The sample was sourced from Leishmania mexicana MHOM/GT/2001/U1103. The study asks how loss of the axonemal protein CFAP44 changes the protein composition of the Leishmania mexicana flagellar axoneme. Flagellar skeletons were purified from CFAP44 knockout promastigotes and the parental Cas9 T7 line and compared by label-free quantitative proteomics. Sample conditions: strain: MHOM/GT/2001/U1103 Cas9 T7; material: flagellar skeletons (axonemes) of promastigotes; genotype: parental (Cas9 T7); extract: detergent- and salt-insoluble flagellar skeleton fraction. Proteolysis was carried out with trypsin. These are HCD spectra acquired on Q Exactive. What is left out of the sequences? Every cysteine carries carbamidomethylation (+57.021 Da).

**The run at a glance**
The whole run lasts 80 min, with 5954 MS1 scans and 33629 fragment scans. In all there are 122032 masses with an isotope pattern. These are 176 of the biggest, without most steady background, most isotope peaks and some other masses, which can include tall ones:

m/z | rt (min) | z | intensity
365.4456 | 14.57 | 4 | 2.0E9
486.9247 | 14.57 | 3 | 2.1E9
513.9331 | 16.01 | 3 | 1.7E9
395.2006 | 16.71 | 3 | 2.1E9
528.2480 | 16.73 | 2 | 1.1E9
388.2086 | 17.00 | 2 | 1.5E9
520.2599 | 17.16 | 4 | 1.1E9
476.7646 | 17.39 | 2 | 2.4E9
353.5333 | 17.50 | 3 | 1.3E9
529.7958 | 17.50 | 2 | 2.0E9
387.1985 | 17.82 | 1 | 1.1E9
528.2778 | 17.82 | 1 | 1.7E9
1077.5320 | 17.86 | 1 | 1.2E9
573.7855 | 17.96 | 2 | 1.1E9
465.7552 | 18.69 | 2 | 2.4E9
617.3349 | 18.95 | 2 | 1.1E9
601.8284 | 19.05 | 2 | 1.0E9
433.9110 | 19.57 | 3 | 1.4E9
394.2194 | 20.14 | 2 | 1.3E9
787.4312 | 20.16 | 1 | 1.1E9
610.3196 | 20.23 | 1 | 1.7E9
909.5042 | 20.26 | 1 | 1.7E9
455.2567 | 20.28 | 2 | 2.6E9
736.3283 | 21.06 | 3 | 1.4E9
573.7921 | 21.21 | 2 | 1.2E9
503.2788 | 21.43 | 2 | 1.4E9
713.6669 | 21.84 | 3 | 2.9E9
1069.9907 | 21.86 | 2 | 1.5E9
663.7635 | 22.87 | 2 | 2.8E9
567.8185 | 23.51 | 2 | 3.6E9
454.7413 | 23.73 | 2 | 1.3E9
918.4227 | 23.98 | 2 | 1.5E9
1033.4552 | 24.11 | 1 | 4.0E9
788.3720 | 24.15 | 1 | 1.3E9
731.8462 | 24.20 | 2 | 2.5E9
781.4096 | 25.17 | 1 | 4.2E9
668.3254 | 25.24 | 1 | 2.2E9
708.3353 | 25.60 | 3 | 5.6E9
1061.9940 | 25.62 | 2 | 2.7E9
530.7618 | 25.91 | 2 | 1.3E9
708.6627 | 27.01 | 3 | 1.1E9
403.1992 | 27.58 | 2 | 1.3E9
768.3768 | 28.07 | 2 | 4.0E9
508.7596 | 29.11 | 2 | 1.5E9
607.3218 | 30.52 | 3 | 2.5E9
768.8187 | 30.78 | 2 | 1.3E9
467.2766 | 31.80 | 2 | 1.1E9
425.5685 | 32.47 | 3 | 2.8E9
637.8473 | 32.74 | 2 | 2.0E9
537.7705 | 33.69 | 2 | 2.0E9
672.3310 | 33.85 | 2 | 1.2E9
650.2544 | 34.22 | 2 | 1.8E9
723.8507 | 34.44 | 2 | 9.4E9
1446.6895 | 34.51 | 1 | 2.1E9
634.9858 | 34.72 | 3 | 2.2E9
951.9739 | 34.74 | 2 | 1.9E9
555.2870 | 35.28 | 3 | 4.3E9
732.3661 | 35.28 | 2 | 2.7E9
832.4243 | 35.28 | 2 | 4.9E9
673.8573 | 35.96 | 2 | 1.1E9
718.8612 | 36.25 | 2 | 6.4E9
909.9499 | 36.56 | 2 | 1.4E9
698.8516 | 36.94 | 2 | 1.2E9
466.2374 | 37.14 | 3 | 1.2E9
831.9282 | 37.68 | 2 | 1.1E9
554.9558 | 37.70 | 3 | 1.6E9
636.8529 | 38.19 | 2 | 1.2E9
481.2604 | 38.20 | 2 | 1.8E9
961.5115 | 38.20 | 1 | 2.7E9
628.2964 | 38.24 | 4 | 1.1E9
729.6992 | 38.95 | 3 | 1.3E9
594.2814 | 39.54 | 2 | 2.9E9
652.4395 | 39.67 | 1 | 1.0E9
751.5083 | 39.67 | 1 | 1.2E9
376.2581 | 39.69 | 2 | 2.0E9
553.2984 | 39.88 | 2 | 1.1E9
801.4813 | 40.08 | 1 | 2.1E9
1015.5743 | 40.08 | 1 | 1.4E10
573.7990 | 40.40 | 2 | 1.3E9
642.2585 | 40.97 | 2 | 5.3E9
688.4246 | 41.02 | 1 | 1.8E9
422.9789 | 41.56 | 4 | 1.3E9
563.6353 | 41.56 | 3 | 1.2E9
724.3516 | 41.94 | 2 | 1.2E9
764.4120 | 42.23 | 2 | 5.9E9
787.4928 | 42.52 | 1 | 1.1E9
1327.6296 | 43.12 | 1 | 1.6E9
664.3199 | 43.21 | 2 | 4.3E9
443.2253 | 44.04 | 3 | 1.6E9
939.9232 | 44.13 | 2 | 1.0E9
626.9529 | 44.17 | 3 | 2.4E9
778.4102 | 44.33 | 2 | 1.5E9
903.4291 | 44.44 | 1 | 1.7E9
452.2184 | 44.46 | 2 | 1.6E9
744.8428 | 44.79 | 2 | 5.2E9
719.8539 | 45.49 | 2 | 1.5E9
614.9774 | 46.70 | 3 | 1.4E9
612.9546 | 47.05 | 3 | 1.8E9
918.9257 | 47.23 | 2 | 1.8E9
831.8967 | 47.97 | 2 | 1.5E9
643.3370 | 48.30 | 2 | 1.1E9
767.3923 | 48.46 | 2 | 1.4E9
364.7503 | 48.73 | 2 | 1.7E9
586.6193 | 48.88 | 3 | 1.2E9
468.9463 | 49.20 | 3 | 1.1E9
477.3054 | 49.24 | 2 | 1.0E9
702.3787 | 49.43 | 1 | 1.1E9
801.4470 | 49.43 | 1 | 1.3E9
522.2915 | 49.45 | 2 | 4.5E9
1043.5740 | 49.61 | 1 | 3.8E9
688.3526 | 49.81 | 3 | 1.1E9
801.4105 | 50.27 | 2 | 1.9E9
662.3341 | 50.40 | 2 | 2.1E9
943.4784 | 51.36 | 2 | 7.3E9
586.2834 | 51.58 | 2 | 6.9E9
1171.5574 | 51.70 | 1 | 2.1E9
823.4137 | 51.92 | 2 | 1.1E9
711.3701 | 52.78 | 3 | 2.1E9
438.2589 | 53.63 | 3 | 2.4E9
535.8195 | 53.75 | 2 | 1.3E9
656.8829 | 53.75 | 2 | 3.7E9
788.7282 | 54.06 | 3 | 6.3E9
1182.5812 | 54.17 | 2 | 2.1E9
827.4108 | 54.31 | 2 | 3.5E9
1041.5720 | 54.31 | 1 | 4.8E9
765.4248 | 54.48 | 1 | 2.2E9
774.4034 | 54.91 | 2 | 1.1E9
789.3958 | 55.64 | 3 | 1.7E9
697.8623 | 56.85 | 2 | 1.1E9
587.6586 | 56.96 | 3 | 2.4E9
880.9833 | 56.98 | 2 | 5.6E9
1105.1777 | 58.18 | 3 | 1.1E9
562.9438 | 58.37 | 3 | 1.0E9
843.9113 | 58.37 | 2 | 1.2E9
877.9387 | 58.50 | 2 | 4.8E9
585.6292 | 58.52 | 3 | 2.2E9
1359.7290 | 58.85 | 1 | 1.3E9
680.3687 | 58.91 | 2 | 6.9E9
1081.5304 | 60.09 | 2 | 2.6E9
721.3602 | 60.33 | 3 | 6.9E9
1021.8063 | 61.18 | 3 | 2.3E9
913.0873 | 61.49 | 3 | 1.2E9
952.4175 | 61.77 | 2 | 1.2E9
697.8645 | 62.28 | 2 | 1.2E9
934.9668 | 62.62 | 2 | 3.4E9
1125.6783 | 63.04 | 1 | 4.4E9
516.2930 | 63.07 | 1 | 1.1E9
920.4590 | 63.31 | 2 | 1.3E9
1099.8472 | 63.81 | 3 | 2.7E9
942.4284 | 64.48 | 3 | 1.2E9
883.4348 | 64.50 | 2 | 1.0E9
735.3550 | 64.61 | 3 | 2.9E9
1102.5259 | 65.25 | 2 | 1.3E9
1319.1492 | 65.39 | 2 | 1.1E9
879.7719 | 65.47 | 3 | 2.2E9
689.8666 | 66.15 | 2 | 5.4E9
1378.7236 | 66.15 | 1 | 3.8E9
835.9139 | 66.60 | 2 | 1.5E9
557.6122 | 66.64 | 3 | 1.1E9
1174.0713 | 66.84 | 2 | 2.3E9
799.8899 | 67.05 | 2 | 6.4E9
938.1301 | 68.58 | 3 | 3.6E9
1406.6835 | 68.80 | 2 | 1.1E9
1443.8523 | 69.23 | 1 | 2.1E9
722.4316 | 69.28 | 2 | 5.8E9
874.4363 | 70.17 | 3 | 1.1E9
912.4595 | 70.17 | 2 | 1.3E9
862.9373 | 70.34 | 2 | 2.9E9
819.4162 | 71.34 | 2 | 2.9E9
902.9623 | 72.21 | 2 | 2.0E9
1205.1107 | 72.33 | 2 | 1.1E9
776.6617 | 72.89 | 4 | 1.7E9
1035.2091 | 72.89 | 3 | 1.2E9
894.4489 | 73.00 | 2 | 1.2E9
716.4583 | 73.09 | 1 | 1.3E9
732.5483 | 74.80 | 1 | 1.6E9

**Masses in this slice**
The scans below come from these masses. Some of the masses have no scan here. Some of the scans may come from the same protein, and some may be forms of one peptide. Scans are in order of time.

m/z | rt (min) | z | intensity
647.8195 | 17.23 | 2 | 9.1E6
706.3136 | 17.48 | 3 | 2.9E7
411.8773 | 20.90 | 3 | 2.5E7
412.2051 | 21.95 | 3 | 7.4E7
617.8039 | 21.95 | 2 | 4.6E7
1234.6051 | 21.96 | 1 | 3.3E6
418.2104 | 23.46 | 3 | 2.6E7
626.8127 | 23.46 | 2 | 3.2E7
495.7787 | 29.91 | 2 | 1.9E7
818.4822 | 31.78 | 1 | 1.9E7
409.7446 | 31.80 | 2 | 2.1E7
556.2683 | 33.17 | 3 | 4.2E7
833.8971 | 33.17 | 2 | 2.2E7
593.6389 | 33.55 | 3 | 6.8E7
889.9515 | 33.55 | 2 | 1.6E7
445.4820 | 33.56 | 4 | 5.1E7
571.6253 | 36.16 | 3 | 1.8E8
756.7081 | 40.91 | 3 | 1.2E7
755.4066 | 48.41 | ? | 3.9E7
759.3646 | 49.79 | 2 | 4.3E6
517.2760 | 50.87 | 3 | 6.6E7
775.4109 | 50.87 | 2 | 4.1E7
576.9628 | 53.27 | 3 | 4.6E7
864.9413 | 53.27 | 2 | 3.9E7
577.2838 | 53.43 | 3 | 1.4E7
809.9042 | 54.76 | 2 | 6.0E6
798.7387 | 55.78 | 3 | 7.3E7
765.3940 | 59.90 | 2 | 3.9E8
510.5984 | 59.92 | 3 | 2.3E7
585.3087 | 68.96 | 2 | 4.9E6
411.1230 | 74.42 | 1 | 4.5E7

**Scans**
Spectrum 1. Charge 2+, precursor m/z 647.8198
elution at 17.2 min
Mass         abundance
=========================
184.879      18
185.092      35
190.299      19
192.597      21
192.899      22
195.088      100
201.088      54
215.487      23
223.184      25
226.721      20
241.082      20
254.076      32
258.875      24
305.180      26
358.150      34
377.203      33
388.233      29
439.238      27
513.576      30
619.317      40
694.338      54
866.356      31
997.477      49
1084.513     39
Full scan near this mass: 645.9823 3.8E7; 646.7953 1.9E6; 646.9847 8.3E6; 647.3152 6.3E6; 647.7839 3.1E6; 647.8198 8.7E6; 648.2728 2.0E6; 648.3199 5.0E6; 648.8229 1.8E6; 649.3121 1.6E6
Hits: unassigned

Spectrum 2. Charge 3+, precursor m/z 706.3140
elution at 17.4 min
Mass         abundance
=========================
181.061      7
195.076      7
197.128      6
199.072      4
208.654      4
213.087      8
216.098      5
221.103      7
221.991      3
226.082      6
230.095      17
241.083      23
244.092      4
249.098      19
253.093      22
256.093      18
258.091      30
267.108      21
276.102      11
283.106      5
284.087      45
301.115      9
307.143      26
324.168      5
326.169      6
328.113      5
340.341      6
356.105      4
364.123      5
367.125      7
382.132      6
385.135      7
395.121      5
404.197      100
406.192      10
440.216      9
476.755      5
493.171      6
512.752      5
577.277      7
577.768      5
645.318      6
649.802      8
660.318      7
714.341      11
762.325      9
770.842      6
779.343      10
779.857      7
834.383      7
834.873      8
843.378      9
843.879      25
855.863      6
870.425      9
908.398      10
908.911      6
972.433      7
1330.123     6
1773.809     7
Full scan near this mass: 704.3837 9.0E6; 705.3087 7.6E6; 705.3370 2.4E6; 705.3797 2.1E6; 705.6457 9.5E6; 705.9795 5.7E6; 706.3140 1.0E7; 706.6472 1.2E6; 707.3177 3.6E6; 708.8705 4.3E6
Hits: unassigned

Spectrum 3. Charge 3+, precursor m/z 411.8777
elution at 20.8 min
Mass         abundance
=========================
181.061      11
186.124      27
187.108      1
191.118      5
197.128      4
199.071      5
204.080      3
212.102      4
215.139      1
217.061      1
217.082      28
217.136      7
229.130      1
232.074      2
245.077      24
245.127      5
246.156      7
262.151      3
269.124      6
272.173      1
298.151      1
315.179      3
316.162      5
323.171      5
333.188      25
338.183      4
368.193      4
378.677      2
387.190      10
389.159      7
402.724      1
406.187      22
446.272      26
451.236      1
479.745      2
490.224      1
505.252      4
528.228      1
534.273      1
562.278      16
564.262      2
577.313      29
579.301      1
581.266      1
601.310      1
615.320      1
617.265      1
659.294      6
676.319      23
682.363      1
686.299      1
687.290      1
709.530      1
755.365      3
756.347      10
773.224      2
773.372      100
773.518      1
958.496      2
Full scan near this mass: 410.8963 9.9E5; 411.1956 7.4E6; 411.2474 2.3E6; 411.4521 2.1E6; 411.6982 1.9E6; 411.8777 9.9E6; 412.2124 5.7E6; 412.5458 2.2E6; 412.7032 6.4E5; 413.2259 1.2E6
Hits:
* GAFGKPNGVCAR, secure
Source protein: Putative 60S ribosomal protein L10 (LMXM_04_0750, E9AK58)
Peak labels: int GK = 186.124, int CA-CO = 204.080, int PN = 212.102, y2-NH3 = 229.130, int CA = 232.074, y2 = 246.156, int PNG = 269.124, int PNGV = 368.193, y7-NH3^2+ = 378.677, y7^2+ = 387.190, y3-NH3 = 389.159, y3 = 406.187, y8^2+ = 451.236, y9^2+ = 479.745, y4 = 505.252, y5 = 562.278, y6-NH3 = 659.294, y6 = 676.319, y7-NH3 = 756.347, y7 = 773.372, y9 = 958.496

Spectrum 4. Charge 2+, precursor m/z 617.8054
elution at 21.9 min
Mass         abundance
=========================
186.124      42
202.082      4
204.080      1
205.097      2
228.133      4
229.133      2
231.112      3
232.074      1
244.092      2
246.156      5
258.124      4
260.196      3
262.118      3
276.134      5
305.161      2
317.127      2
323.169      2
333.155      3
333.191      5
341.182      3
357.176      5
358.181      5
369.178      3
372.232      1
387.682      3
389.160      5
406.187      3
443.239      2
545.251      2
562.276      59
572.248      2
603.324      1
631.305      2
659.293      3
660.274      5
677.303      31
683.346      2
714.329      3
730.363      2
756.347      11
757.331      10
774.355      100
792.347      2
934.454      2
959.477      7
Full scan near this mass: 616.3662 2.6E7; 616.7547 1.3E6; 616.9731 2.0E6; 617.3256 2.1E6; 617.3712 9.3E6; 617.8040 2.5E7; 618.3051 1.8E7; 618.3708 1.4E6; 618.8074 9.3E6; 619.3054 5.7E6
Compared with scan 3, this peptide measures about 0.98 Da heavier. The peaks in common include that scan's y2, y3 and y5. Moved by the same mass, divided by the ion's charge: scan 3's y6 to 677.303, y7 to 774.355, y7^2+ to 387.682, y9 to 959.477.
Hits:
* GAFGKPN(+0.98)GVCAR, secure
Source protein: Putative 60S ribosomal protein L10 (LMXM_04_0750, E9AK58)
Peak labels: int GK = 186.124, int CA-CO = 204.080, int FG = 205.097, int CA = 232.074, y2 = 246.156, b3-H2O = 258.124, b3 = 276.134, a4 = 305.161, int GVC = 317.127, b4 = 333.155, int FGK = 333.191, int KPN(+0.98) = 341.182, int PN(+0.98)GV = 369.178, y7^2+ = 387.682, y3-NH3 = 389.160, y3 = 406.187, b5-H2O = 443.239, y5-NH3 = 545.251, y5 = 562.276, y6-NH3 = 660.274, y6 = 677.303, y7-NH3 = 757.331, y7 = 774.355, y9 = 959.477

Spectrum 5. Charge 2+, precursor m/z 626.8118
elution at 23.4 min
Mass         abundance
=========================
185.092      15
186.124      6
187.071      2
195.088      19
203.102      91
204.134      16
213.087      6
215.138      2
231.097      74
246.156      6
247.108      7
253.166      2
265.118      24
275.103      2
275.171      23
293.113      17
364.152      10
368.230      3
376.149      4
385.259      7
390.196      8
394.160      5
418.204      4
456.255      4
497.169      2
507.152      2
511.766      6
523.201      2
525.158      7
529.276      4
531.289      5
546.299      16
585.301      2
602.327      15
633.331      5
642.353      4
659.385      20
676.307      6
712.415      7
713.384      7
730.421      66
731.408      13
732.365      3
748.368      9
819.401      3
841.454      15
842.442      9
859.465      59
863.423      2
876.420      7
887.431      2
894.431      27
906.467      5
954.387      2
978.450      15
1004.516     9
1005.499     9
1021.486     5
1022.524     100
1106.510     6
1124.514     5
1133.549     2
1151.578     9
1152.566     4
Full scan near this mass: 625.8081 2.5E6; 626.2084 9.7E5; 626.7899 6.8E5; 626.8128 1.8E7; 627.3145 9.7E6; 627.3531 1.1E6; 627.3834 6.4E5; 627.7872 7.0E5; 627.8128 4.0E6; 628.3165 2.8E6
Hits:
* TEYEALRDAGK, secure
Source protein: Putative 60S ribosomal protein L10 (LMXM_04_0750, E9AK58)
Peak labels: y2-H2O = 186.124, int DA = 187.071, a2 = 203.102, y2 = 204.134, b2-H2O = 213.087, b2 = 231.097, int EY-CO = 265.118, int EY-H2O = 275.103, y3 = 275.171, int EY = 293.113, int YEA = 364.152, b3-H2O = 376.149, y4 = 390.196, b3 = 394.160, int ALRD = 456.255, y9^2+ = 511.766, b4 = 523.201, y5-NH3 = 529.276, y5 = 546.299, y6-NH3 = 642.353, y6 = 659.385, y7-H2O = 712.415, y7 = 730.421, y8-H2O = 841.454, y8-NH3 = 842.442, y8 = 859.465, b7 = 863.423, b8 = 978.450, y9-H2O = 1004.516, y9-NH3 = 1005.499, y9 = 1022.524, b10 = 1106.510, y10-H2O = 1133.549, y10 = 1151.578

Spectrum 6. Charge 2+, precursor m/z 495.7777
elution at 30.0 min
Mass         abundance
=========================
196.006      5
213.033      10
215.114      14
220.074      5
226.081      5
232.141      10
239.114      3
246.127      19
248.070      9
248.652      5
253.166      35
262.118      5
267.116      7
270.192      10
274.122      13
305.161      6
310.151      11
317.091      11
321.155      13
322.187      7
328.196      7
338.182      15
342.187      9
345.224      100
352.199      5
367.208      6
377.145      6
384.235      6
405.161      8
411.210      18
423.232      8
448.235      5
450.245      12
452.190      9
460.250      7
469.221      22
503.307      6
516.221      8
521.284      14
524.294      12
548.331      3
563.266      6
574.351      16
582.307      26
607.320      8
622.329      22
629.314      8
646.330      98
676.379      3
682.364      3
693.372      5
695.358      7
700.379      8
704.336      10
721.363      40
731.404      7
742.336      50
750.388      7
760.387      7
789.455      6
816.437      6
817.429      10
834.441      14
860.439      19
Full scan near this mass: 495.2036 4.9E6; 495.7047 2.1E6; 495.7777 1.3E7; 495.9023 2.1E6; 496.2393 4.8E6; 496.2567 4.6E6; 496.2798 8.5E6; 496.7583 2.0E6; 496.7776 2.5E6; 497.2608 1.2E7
Hits:
* IRNFDIGR, secure
Source protein: Putative 60S ribosomal protein L10 (LMXM_04_0750, E9AK58)
Peak labels: y2-NH3 = 215.114, y2 = 232.141, b2-NH3 = 253.166, int NF = 262.118, b2 = 270.192, y3-NH3 = 328.196, y3 = 345.224, b3-NH3 = 367.208, int NFD = 377.145, b3 = 384.235, y4 = 460.250, y5 = 607.320, b5 = 646.330, y6-NH3 = 704.336, y6 = 721.363, b7 = 816.437, y7-NH3 = 860.439

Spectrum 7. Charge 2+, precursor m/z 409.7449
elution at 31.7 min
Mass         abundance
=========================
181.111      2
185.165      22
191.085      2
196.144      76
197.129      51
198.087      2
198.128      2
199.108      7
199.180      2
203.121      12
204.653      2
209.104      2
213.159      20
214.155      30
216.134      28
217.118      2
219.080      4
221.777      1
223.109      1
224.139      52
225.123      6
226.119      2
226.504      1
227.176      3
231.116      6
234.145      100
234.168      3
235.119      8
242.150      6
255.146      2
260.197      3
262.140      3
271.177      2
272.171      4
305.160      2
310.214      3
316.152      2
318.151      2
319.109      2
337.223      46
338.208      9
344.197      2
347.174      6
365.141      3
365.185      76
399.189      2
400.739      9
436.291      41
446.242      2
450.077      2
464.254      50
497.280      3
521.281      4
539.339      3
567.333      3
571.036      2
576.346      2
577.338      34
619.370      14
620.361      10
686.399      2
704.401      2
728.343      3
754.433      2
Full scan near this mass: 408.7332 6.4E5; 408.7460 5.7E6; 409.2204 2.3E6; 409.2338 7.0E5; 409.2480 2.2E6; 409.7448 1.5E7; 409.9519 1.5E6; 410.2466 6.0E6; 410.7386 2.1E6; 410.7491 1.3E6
Hits:
* QIIVMSK, secure
Source protein: Putative 60S ribosomal protein L10 (LMXM_04_0750, E9AK58)
Peak labels: int IV-CO = 185.165, int MS-CO = 191.085, int II-CO = 199.180, int VM-CO = 203.121, int IV = 213.159, a2 = 214.155, y2-H2O = 216.134, y2-NH3 = 217.118, int MS = 219.080, b2-H2O = 224.139, b2-NH3 = 225.123, int II = 227.176, int VM = 231.116, y2 = 234.145, b2 = 242.150, int VMS = 318.151, b3-H2O = 337.223, b3-NH3 = 338.208, int IVM = 344.197, y3-H2O = 347.174, y3 = 365.185, parent-H2O^2+ = 400.739, b4-H2O = 436.291, y4-H2O = 446.242, y4 = 464.254, b5-H2O = 567.333, y5 = 577.338

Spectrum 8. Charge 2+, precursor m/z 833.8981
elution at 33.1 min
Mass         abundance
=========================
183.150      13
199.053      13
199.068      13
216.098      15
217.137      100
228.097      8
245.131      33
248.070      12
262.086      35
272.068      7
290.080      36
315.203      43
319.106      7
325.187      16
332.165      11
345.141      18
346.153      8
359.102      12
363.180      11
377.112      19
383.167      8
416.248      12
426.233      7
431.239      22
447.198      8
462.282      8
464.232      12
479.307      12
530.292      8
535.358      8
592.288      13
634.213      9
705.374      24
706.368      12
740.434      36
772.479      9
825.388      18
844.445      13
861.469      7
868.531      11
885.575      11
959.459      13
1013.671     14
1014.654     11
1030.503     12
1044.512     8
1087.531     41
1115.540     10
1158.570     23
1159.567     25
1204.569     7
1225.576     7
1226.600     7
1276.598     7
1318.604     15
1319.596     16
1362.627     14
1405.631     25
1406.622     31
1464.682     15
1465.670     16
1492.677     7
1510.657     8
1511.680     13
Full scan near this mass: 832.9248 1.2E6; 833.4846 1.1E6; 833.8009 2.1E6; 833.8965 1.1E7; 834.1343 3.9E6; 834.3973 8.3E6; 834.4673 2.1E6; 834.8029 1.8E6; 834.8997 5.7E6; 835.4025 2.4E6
Hits:
* MLSCAGADRLQTGMR, secure
Source protein: Putative 60S ribosomal protein L10 (LMXM_04_0750, E9AK58)
Peak labels: a2 = 217.137, b2 = 245.131, int SCA = 319.106, b3 = 332.165, y3-NH3 = 346.153, y3 = 363.180, y7^2+ = 431.239, y4-NH3 = 447.198, y4 = 464.232, y5 = 592.288, y6 = 705.374, parent-NH3^2+ = 825.388, y7-NH3 = 844.445, y7 = 861.469, y8-NH3 = 959.459, y9-NH3 = 1030.503, y10-NH3 = 1087.531, y11-NH3 = 1158.570, y11-NH3 isotope = 1159.567, y12-NH3 = 1318.604, y13-NH3 = 1405.631, a14 = 1464.682, b14 = 1492.677
Apparently also in the isolation window: CESQELPPRKPPVIKPINTPAK, 3+, precursor 833.80. Ions: b2 = 290.080, y3 = 315.203, b3 = 377.112, y4 = 416.248, y5 = 530.292, b5 = 634.213, y7 = 740.434, y8 = 868.531

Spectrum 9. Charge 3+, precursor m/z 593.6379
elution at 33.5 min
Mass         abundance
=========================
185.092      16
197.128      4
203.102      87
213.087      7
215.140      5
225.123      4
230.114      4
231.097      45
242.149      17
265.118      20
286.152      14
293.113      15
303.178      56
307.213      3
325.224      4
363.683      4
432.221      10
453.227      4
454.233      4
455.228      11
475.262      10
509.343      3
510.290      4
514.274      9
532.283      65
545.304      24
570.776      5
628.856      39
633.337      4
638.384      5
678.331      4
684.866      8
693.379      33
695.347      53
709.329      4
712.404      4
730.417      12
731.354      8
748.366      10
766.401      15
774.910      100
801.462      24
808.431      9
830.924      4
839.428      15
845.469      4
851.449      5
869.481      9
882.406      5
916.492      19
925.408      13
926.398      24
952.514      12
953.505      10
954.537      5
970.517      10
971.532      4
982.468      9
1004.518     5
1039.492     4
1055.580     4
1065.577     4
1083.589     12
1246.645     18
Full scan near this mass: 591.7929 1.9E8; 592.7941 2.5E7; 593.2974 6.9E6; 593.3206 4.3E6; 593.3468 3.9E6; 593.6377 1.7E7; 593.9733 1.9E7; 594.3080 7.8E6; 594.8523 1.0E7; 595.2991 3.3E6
Against scan 5, this peptide measures about 526.28 Da heavier. Shared peaks include that scan's b2. Moved by the same mass, divided by the ion's charge: scan 5's y2 to 730.417 (y6 here), y3 to 801.462 (y7 here), y4 to 916.492 (y8 here), y9^2+ to 774.910 (y13^2+ here).
Hits:
* TEYEALRDAGKLEQR, secure
Source protein: Putative 60S ribosomal protein L10 (LMXM_04_0750, E9AK58)
Peak labels: a2 = 203.102, b2-H2O = 213.087, b2 = 231.097, int EY-CO = 265.118, y2-NH3 = 286.152, int EY = 293.113, y2 = 303.178, y3 = 432.221, y4 = 545.304, y11^2+ = 628.856, y12-NH3^2+ = 684.866, y12^2+ = 693.379, y6-H2O = 712.404, y6 = 730.417, y13-NH3^2+ = 766.401, y13^2+ = 774.910, y7 = 801.462, y14-NH3^2+ = 830.924, y14^2+ = 839.428, y8 = 916.492

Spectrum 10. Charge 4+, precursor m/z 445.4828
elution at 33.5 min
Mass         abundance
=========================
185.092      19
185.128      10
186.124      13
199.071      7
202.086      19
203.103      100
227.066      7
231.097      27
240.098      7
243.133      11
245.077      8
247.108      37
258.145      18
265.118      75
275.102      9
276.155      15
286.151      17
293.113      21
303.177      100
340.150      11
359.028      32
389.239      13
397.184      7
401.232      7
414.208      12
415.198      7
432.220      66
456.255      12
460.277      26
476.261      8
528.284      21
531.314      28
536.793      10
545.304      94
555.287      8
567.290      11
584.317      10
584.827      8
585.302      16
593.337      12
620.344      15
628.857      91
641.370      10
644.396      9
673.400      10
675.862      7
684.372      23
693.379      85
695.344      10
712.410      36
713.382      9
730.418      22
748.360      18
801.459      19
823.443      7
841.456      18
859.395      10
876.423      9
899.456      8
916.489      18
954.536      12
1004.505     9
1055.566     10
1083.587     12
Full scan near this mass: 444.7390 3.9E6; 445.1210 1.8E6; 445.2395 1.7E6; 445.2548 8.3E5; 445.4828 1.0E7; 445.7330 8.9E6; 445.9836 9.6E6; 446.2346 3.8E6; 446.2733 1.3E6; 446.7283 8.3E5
Same neutral mass as scan 9, in a different charge state and at about the same time. Shared peaks include scan 9's y2, y3, y4, y6, y7, y8, y11^2+ and y12^2+.
Hits:
* TEYEALRDAGKLEQR, secure
Source protein: Putative 60S ribosomal protein L10 (LMXM_04_0750, E9AK58)
Peak labels: int AL = 185.128, int GK = 186.124, a2 = 203.103, b2 = 231.097, int LE = 243.133, int EY-CO = 265.118, int EY-H2O = 275.102, y2-NH3 = 286.151, int EY = 293.113, y2 = 303.177, y7^2+ = 401.232, y3-H2O = 414.208, y3-NH3 = 415.198, y3 = 432.220, int ALRD = 456.255, y9^2+ = 536.793, y4 = 545.304, y10-NH3^2+ = 584.827, y10^2+ = 593.337, y11-NH3^2+ = 620.344, y11^2+ = 628.857, y5 = 673.400, y12-H2O^2+ = 684.372, y12^2+ = 693.379, y6-H2O = 712.410, y6 = 730.418, y7 = 801.459, y8-NH3 = 899.456, y8 = 916.489, y9-NH3 = 1055.566
Apparently also in the isolation window: EDLAALEK, 2+, precursor 444.74. Ions: b2 = 245.077, y2 = 276.155, y3 = 389.239, y4 = 460.277, y5 = 531.314, y6 = 644.396

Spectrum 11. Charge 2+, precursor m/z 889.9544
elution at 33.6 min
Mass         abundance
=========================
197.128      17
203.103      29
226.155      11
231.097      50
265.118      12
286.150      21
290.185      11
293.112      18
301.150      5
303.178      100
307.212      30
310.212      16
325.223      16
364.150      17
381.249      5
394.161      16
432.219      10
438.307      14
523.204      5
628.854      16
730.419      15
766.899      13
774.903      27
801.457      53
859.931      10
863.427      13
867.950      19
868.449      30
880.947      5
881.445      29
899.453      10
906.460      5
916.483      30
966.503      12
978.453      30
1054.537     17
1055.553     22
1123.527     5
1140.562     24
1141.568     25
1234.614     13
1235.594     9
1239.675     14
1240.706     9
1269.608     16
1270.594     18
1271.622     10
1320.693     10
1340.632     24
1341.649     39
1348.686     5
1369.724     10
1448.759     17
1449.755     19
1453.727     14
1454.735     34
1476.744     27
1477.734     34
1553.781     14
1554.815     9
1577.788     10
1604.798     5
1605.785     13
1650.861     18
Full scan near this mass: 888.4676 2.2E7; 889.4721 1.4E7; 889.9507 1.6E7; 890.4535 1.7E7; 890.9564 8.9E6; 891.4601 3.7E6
Same neutral mass as scan 9, at another charge and at about the same time. Recurring here: scan 9's b2, y2, y3, y6, y7, y8, y11^2+ and y13^2+.
Hits:
* TEYEALRDAGKLEQR, secure
Source protein: Putative 60S ribosomal protein L10 (LMXM_04_0750, E9AK58)
Peak labels: a2 = 203.103, b2 = 231.097, int EY-CO = 265.118, y2-NH3 = 286.150, int EY = 293.112, y2 = 303.178, int YEA = 364.150, b3 = 394.161, y3 = 432.219, b4 = 523.204, y11^2+ = 628.854, y6 = 730.419, y13^2+ = 774.903, y7 = 801.457, b7 = 863.427, parent-H2O^2+ = 880.947, parent-NH3^2+ = 881.445, y8-NH3 = 899.453, y8 = 916.483, b8 = 978.453, y9-NH3 = 1055.553, b11 = 1234.614, y11-NH3 = 1239.675, b13 = 1476.744, b14 = 1604.798

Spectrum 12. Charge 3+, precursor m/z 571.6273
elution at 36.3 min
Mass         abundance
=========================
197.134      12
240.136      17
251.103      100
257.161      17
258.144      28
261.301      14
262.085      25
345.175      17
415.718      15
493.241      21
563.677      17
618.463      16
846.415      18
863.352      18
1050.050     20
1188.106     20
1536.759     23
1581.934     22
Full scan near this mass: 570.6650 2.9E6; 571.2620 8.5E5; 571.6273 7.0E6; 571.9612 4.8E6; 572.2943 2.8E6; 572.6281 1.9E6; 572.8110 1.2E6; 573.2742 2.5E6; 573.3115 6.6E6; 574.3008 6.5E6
Hits: unassigned

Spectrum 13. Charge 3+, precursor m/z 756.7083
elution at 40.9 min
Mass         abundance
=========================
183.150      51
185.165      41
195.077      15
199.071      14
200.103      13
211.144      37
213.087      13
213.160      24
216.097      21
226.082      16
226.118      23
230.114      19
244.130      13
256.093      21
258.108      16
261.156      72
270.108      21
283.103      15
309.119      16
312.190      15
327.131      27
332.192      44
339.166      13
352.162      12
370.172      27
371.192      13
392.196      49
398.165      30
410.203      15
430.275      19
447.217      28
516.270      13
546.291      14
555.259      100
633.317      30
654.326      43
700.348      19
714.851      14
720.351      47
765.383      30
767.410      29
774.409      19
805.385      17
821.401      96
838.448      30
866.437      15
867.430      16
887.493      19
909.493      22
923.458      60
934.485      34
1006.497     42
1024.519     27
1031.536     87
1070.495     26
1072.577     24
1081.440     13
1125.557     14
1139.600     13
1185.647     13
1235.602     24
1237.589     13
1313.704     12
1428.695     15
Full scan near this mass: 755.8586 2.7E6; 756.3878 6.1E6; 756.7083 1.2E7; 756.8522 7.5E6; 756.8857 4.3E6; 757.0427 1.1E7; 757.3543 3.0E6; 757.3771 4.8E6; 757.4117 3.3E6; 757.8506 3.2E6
Hits: no peptide assigned
Several fragments fit a peptide of similar m/z: GSENTDAALVYMNK, 2+, precursor 756.85. Ions: y2 = 261.156, y3 = 392.196, y4 = 555.259, y5 = 654.326, y6 = 767.410, y7 = 838.448, y8 = 909.493, y9 = 1024.519, y10 = 1125.557

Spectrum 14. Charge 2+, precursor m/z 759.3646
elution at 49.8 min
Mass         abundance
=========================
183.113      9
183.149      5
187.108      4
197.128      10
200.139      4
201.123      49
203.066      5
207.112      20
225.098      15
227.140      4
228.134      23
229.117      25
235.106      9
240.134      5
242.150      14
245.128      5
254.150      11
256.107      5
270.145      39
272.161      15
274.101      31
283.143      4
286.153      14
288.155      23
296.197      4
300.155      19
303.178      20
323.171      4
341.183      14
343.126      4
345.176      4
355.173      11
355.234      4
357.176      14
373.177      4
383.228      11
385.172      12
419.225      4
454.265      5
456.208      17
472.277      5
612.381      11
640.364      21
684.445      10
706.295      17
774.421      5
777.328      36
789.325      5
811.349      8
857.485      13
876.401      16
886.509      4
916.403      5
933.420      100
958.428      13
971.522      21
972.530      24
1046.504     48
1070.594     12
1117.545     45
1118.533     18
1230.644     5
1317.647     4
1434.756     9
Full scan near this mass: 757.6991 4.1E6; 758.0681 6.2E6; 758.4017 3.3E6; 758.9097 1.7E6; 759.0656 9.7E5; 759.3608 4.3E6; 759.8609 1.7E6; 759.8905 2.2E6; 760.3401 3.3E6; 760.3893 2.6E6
Hits: unknown

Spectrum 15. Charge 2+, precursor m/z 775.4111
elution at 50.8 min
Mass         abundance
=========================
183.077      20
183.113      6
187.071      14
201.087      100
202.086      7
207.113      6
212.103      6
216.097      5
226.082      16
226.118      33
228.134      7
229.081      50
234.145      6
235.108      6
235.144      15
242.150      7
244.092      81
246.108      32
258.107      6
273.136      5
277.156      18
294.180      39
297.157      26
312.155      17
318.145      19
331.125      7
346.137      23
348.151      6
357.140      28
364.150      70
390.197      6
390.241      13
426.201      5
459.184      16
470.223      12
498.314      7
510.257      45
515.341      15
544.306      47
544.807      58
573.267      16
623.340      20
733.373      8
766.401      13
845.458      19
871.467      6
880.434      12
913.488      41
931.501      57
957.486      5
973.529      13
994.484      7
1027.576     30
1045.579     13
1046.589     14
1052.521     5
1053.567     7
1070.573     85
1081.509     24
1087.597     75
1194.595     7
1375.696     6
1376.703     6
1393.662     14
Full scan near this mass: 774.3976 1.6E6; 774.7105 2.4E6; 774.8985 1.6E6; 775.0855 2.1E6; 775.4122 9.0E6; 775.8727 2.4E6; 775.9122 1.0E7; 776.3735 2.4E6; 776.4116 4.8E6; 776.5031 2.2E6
Hits:
* EAYVPQAFEALRR, probable
Source protein: Putative 60S ribosomal protein L10 (LMXM_04_0750, E9AK58)
Peak labels: b2-H2O = 183.077, b2 = 201.087, int PQA = 297.157, b3-H2O = 346.137, b3 = 364.150, y4-NH3 = 498.314, y4 = 515.341, y9^2+ = 544.306, y9^2+ isotope = 544.807, int PQAFE = 573.267, parent-H2O^2+ = 766.401, y7-NH3 = 845.458, y8-NH3 = 973.529, y9-NH3 = 1070.573, y9 = 1087.597, b12 = 1375.696, b12 isotope = 1376.703

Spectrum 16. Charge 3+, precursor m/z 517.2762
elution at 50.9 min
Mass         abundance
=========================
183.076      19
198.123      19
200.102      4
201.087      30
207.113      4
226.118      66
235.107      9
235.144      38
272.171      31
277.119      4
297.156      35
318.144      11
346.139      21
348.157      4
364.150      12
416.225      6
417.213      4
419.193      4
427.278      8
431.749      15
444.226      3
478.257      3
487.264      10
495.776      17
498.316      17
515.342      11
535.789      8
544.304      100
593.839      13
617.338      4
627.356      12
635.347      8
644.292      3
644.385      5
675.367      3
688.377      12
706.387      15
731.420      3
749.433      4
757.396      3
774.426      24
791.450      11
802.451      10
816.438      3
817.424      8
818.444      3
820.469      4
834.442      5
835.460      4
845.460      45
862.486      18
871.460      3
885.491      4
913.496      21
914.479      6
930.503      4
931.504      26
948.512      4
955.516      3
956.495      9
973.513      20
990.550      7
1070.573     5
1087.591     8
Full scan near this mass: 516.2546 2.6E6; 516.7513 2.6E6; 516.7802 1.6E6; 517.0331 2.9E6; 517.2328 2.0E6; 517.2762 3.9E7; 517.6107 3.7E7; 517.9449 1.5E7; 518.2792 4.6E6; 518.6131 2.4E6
The same neutral mass as scan 15, at another charge and at about the same time. Shared peaks include scan 15's b2, b3, y4, y9 and y9^2+.
Hits:
* EAYVPQAFEALRR, secure
Source protein: Putative 60S ribosomal protein L10 (LMXM_04_0750, E9AK58)
Peak labels: b2-H2O = 183.076, int PQ-CO = 198.123, int QA = 200.102, b2 = 201.087, int AY-CO = 207.113, int PQ = 226.118, int AY = 235.107, int FE = 277.119, int PQA = 297.156, b3-H2O = 346.139, int AFE = 348.157, b3 = 364.150, int AFEA = 419.193, y3-NH3 = 427.278, y7^2+ = 431.749, int PQAF = 444.226, y8-NH3^2+ = 487.264, y8^2+ = 495.776, y4-NH3 = 498.316, y4 = 515.342, y9-NH3^2+ = 535.789, y9^2+ = 544.304, y10^2+ = 593.839, y5-NH3 = 627.356, y5 = 644.385, y11^2+ = 675.367, y6-NH3 = 774.426, y6 = 791.450, y7-NH3 = 845.460, y7 = 862.486, y8-NH3 = 973.513, y8 = 990.550, y9-NH3 = 1070.573, y9 = 1087.591

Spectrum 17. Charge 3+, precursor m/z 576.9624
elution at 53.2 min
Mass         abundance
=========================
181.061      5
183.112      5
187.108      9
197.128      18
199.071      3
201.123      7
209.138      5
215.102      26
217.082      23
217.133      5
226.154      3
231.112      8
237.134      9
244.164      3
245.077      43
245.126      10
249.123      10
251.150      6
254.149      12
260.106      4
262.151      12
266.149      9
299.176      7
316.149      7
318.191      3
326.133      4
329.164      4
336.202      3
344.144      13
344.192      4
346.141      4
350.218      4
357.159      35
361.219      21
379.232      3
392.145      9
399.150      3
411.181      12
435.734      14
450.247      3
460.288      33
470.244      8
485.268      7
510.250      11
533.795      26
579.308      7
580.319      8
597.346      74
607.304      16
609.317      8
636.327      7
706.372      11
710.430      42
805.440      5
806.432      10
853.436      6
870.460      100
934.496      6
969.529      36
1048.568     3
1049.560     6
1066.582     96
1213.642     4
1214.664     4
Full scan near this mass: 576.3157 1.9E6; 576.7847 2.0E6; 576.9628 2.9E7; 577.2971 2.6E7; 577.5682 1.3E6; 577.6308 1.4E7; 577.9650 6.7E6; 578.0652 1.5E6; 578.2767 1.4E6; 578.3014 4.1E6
Hits:
* ATVDEFPVCIHVVSR, secure
Source protein: Putative 60S ribosomal protein L10 (LMXM_04_0750, E9AK58)
Peak labels: int TV-H2O = 183.112, int VS = 187.108, int PV = 197.128, int TV = 201.123, int HV-CO = 209.138, int VD = 215.102, int DE-CO = 217.082, int HV = 237.134, a3 = 244.164, int DE = 245.077, y2-NH3 = 245.126, int IH = 251.150, b3-H2O = 254.149, int VC = 260.106, y2 = 262.151, y5^2+ = 299.176, int TVD = 316.149, int VDE-H2O = 326.133, int HVV = 336.202, int VDE = 344.144, y3-NH3 = 344.192, int IHV = 350.218, int PVC = 357.159, y3 = 361.219, int DEF = 392.145, int CIH = 411.181, y7^2+ = 435.734, y4 = 460.288, int PVCI = 470.244, y8^2+ = 485.268, int VCIH = 510.250, y9^2+ = 533.795, y5-NH3 = 580.319, y5 = 597.346, int PVCIH = 607.304, int PVCIHV = 706.372, y6 = 710.430, y7-NH3 = 853.436, y7 = 870.460, y8 = 969.529, y9-H2O = 1048.568, y9-NH3 = 1049.560, y9 = 1066.582, y10 = 1213.642

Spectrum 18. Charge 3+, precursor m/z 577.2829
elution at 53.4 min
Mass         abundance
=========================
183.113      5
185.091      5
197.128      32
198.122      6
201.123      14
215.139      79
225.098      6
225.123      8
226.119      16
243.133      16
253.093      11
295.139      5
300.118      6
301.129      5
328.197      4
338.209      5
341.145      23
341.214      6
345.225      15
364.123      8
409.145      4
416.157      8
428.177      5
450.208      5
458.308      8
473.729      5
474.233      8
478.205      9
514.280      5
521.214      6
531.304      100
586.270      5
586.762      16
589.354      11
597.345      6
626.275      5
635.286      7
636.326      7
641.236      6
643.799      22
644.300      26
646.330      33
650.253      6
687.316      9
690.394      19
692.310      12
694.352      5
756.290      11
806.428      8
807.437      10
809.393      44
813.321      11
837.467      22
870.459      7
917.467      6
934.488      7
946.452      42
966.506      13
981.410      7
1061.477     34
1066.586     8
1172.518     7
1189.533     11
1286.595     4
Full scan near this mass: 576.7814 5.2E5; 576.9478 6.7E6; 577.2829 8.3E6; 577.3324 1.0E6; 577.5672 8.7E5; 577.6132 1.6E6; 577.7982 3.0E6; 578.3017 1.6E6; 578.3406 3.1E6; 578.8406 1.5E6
Hits: no confident match

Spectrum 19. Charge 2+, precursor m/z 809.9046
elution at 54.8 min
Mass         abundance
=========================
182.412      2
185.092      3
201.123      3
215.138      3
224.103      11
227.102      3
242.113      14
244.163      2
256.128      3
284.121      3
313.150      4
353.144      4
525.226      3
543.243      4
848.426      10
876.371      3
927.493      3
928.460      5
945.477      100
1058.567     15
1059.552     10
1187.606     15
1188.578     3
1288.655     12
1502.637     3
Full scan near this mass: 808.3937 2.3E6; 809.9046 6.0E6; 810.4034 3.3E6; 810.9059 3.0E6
Hits:
* GTTATELPGSTWLER, probable
Source protein: Uncharacterized protein (LMXM_31_2040, E9B2Y4)
Peak labels: b3-H2O = 242.113, b4-H2O = 313.150, b6-H2O = 543.243, y7 = 848.426, y8-NH3 = 928.460, y8 = 945.477, y9 = 1058.567, y10 = 1187.606, y11 = 1288.655

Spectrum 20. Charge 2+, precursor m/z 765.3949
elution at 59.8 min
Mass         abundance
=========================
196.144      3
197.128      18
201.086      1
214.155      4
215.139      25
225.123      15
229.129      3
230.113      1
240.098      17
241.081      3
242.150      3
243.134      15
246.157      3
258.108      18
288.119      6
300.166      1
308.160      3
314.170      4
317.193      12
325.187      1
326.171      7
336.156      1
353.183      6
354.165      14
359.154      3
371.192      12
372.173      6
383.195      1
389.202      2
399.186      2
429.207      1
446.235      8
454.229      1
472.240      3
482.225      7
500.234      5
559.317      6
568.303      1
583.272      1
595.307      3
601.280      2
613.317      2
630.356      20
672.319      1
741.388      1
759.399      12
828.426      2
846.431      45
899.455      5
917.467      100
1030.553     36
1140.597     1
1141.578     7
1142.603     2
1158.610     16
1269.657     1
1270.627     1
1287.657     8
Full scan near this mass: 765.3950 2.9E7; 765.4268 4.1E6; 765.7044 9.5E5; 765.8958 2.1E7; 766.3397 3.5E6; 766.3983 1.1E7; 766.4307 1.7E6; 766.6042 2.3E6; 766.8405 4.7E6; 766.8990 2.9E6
Hits:
* ELEQIASEALEAAR, secure
Source protein: Putative 60S ribosomal protein L10 (LMXM_04_0750, E9AK58)
Peak labels: int EA = 201.086, int QI-CO = 214.155, a2 = 215.139, b2-H2O = 225.123, y2-NH3 = 229.129, int EQ-CO = 230.113, int EQ-H2O = 240.098, int QI = 242.150, b2 = 243.134, y2 = 246.157, int EQ = 258.108, int ASE = 288.119, y3-NH3 = 300.166, int EAL = 314.170, y3 = 317.193, int LEQ-H2O = 353.183, b3-H2O = 354.165, int ASEA = 359.154, int LEQ = 371.192, b3 = 372.173, y4-NH3 = 429.207, y4 = 446.235, a4 = 472.240, b4-H2O = 482.225, b4 = 500.234, y5 = 559.317, b5-H2O = 595.307, b5 = 613.317, y6 = 630.356, y7-H2O = 741.388, y7 = 759.399, y8-H2O = 828.426, y8 = 846.431, y9-H2O = 899.455, y9 = 917.467, y10 = 1030.553, y11-H2O = 1140.597, y11-NH3 = 1141.578, y11 = 1158.610, y12-NH3 = 1270.627, y12 = 1287.657

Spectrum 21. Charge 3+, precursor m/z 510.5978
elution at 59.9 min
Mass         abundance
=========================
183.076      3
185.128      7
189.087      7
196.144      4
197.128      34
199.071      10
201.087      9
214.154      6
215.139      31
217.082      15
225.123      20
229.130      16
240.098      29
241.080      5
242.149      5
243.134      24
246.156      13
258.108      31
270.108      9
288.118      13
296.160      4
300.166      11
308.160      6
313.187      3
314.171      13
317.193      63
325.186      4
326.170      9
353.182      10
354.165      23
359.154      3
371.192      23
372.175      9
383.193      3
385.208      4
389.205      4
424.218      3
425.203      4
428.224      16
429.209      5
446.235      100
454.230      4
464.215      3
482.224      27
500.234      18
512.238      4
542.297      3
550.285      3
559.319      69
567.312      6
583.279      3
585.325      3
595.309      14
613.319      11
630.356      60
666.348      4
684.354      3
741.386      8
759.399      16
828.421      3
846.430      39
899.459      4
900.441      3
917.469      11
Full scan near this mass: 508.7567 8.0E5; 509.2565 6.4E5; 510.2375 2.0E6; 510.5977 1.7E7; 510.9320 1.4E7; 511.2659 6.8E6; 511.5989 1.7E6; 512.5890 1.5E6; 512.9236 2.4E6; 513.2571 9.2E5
The same neutral mass as scan 20, at another charge and at about the same time. The peaks in common include that scan's y2, y3, y4, y5, y6, y7, y8 and y9.
Hits:
* ELEQIASEALEAAR, secure
Source protein: Putative 60S ribosomal protein L10 (LMXM_04_0750, E9AK58)
Peak labels: int EA-H2O = 183.076, int IA = 185.128, int SE-CO = 189.087, int SE-H2O = 199.071, int EA = 201.087, int QI-CO = 214.154, a2 = 215.139, int SE = 217.082, b2-H2O = 225.123, y2-NH3 = 229.130, int EQ-H2O = 240.098, int QI = 242.149, b2 = 243.134, y2 = 246.156, int EQ = 258.108, int ASE-H2O = 270.108, int ASE = 288.118, int EAL-H2O = 296.160, y3-NH3 = 300.166, int QIA = 313.187, int EAL = 314.171, y3 = 317.193, int LEQ-H2O = 353.182, b3-H2O = 354.165, int ASEA = 359.154, int LEQ = 371.192, b3 = 372.175, int ALEA = 385.208, y4-H2O = 428.224, y4-NH3 = 429.209, y4 = 446.235, b4-H2O = 482.224, b4 = 500.234, y5-NH3 = 542.297, y5 = 559.319, a5 = 585.325, b5-H2O = 595.309, b5 = 613.319, y6 = 630.356, b6-H2O = 666.348, b6 = 684.354, y7-H2O = 741.386, y7 = 759.399, y8-H2O = 828.421, y8 = 846.430, y9-H2O = 899.459, y9 = 917.469

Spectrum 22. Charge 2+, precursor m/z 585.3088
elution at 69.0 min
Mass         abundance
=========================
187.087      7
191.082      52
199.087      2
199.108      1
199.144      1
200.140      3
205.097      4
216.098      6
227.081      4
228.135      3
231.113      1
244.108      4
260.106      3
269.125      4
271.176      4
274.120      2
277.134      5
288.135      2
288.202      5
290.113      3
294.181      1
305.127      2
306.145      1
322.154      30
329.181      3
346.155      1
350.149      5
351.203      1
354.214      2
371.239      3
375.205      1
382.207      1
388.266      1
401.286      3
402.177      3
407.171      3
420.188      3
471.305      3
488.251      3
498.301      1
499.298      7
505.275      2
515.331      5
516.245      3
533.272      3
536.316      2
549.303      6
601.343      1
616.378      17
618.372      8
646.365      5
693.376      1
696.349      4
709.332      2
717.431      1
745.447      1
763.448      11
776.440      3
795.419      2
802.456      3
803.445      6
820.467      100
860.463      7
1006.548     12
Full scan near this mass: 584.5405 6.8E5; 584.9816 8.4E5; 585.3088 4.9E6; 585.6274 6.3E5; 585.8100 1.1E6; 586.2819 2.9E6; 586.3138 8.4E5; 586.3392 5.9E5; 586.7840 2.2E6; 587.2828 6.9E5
Hits:
* YWGFTNILR, secure
Source protein: Putative 60S ribosomal protein L10 (LMXM_04_0750, E9AK58)
Peak labels: int NI-CO = 200.140, int GF = 205.097, int TN = 216.098, int NI = 228.135, int WG = 244.108, y2-NH3 = 271.176, int GFT-H2O = 288.135, y2 = 288.202, int GFT = 306.145, a2 = 322.154, int TNI = 329.181, b2 = 350.149, y3 = 401.286, b3 = 407.171, int GFTN = 420.188, y4-NH3 = 498.301, y4 = 515.331, y5 = 616.378, y6 = 763.448, y7-H2O = 802.456, y7-NH3 = 803.445, y7 = 820.467, y8 = 1006.548

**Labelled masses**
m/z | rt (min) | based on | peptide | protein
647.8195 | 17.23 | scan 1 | unassigned | -
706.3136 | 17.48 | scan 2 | unassigned | -
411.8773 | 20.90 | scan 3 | GAFGKPNGVCAR | Putative 60S ribosomal protein L10 (E9AK58)
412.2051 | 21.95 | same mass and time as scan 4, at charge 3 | GAFGKPN(+0.98)GVCAR | Putative 60S ribosomal protein L10 (E9AK58)
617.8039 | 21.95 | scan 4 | GAFGKPN(+0.98)GVCAR | Putative 60S ribosomal protein L10 (E9AK58)
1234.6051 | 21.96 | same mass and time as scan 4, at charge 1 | GAFGKPN(+0.98)GVCAR | Putative 60S ribosomal protein L10 (E9AK58)
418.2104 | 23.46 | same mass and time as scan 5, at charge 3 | TEYEALRDAGK | Putative 60S ribosomal protein L10 (E9AK58)
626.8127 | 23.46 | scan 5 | TEYEALRDAGK | Putative 60S ribosomal protein L10 (E9AK58)
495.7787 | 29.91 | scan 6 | IRNFDIGR | Putative 60S ribosomal protein L10 (E9AK58)
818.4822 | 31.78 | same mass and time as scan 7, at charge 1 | QIIVMSK | Putative 60S ribosomal protein L10 (E9AK58)
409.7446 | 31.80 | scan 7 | QIIVMSK | Putative 60S ribosomal protein L10 (E9AK58)
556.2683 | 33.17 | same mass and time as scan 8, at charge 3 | MLSCAGADRLQTGMR | Putative 60S ribosomal protein L10 (E9AK58)
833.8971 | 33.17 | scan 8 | MLSCAGADRLQTGMR | Putative 60S ribosomal protein L10 (E9AK58)
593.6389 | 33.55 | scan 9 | TEYEALRDAGKLEQR | Putative 60S ribosomal protein L10 (E9AK58)
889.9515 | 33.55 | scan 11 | TEYEALRDAGKLEQR | Putative 60S ribosomal protein L10 (E9AK58)
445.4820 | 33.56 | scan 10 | TEYEALRDAGKLEQR | Putative 60S ribosomal protein L10 (E9AK58)
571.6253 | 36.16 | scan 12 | unassigned | -
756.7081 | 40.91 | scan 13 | unassigned | -
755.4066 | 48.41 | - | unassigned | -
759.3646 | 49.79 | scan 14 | unassigned | -
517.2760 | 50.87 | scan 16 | EAYVPQAFEALRR | Putative 60S ribosomal protein L10 (E9AK58)
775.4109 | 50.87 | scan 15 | EAYVPQAFEALRR | Putative 60S ribosomal protein L10 (E9AK58)
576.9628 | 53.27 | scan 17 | ATVDEFPVCIHVVSR | Putative 60S ribosomal protein L10 (E9AK58)
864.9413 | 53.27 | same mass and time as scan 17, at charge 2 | ATVDEFPVCIHVVSR | Putative 60S ribosomal protein L10 (E9AK58)
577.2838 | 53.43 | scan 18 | unassigned | -
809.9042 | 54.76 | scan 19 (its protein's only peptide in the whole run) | GTTATELPGSTWLER | Uncharacterized protein (E9B2Y4) (rests on one peptide)
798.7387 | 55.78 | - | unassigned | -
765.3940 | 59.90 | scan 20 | ELEQIASEALEAAR | Putative 60S ribosomal protein L10 (E9AK58)
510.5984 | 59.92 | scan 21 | ELEQIASEALEAAR | Putative 60S ribosomal protein L10 (E9AK58)
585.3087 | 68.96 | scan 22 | YWGFTNILR | Putative 60S ribosomal protein L10 (E9AK58)
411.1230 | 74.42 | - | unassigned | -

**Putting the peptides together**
- Scans 3, 4, 5, 6, 7, 8, 9, 10, 11, 15, 16, 17, 20, 21 and 22: 10 peptides of Putative 60S ribosomal protein L10 (LMXM_04_0750, E9AK58). These scans cover residues 31-38, 41-69, 102-128, 142-154 and 163-193 of its 213 residues.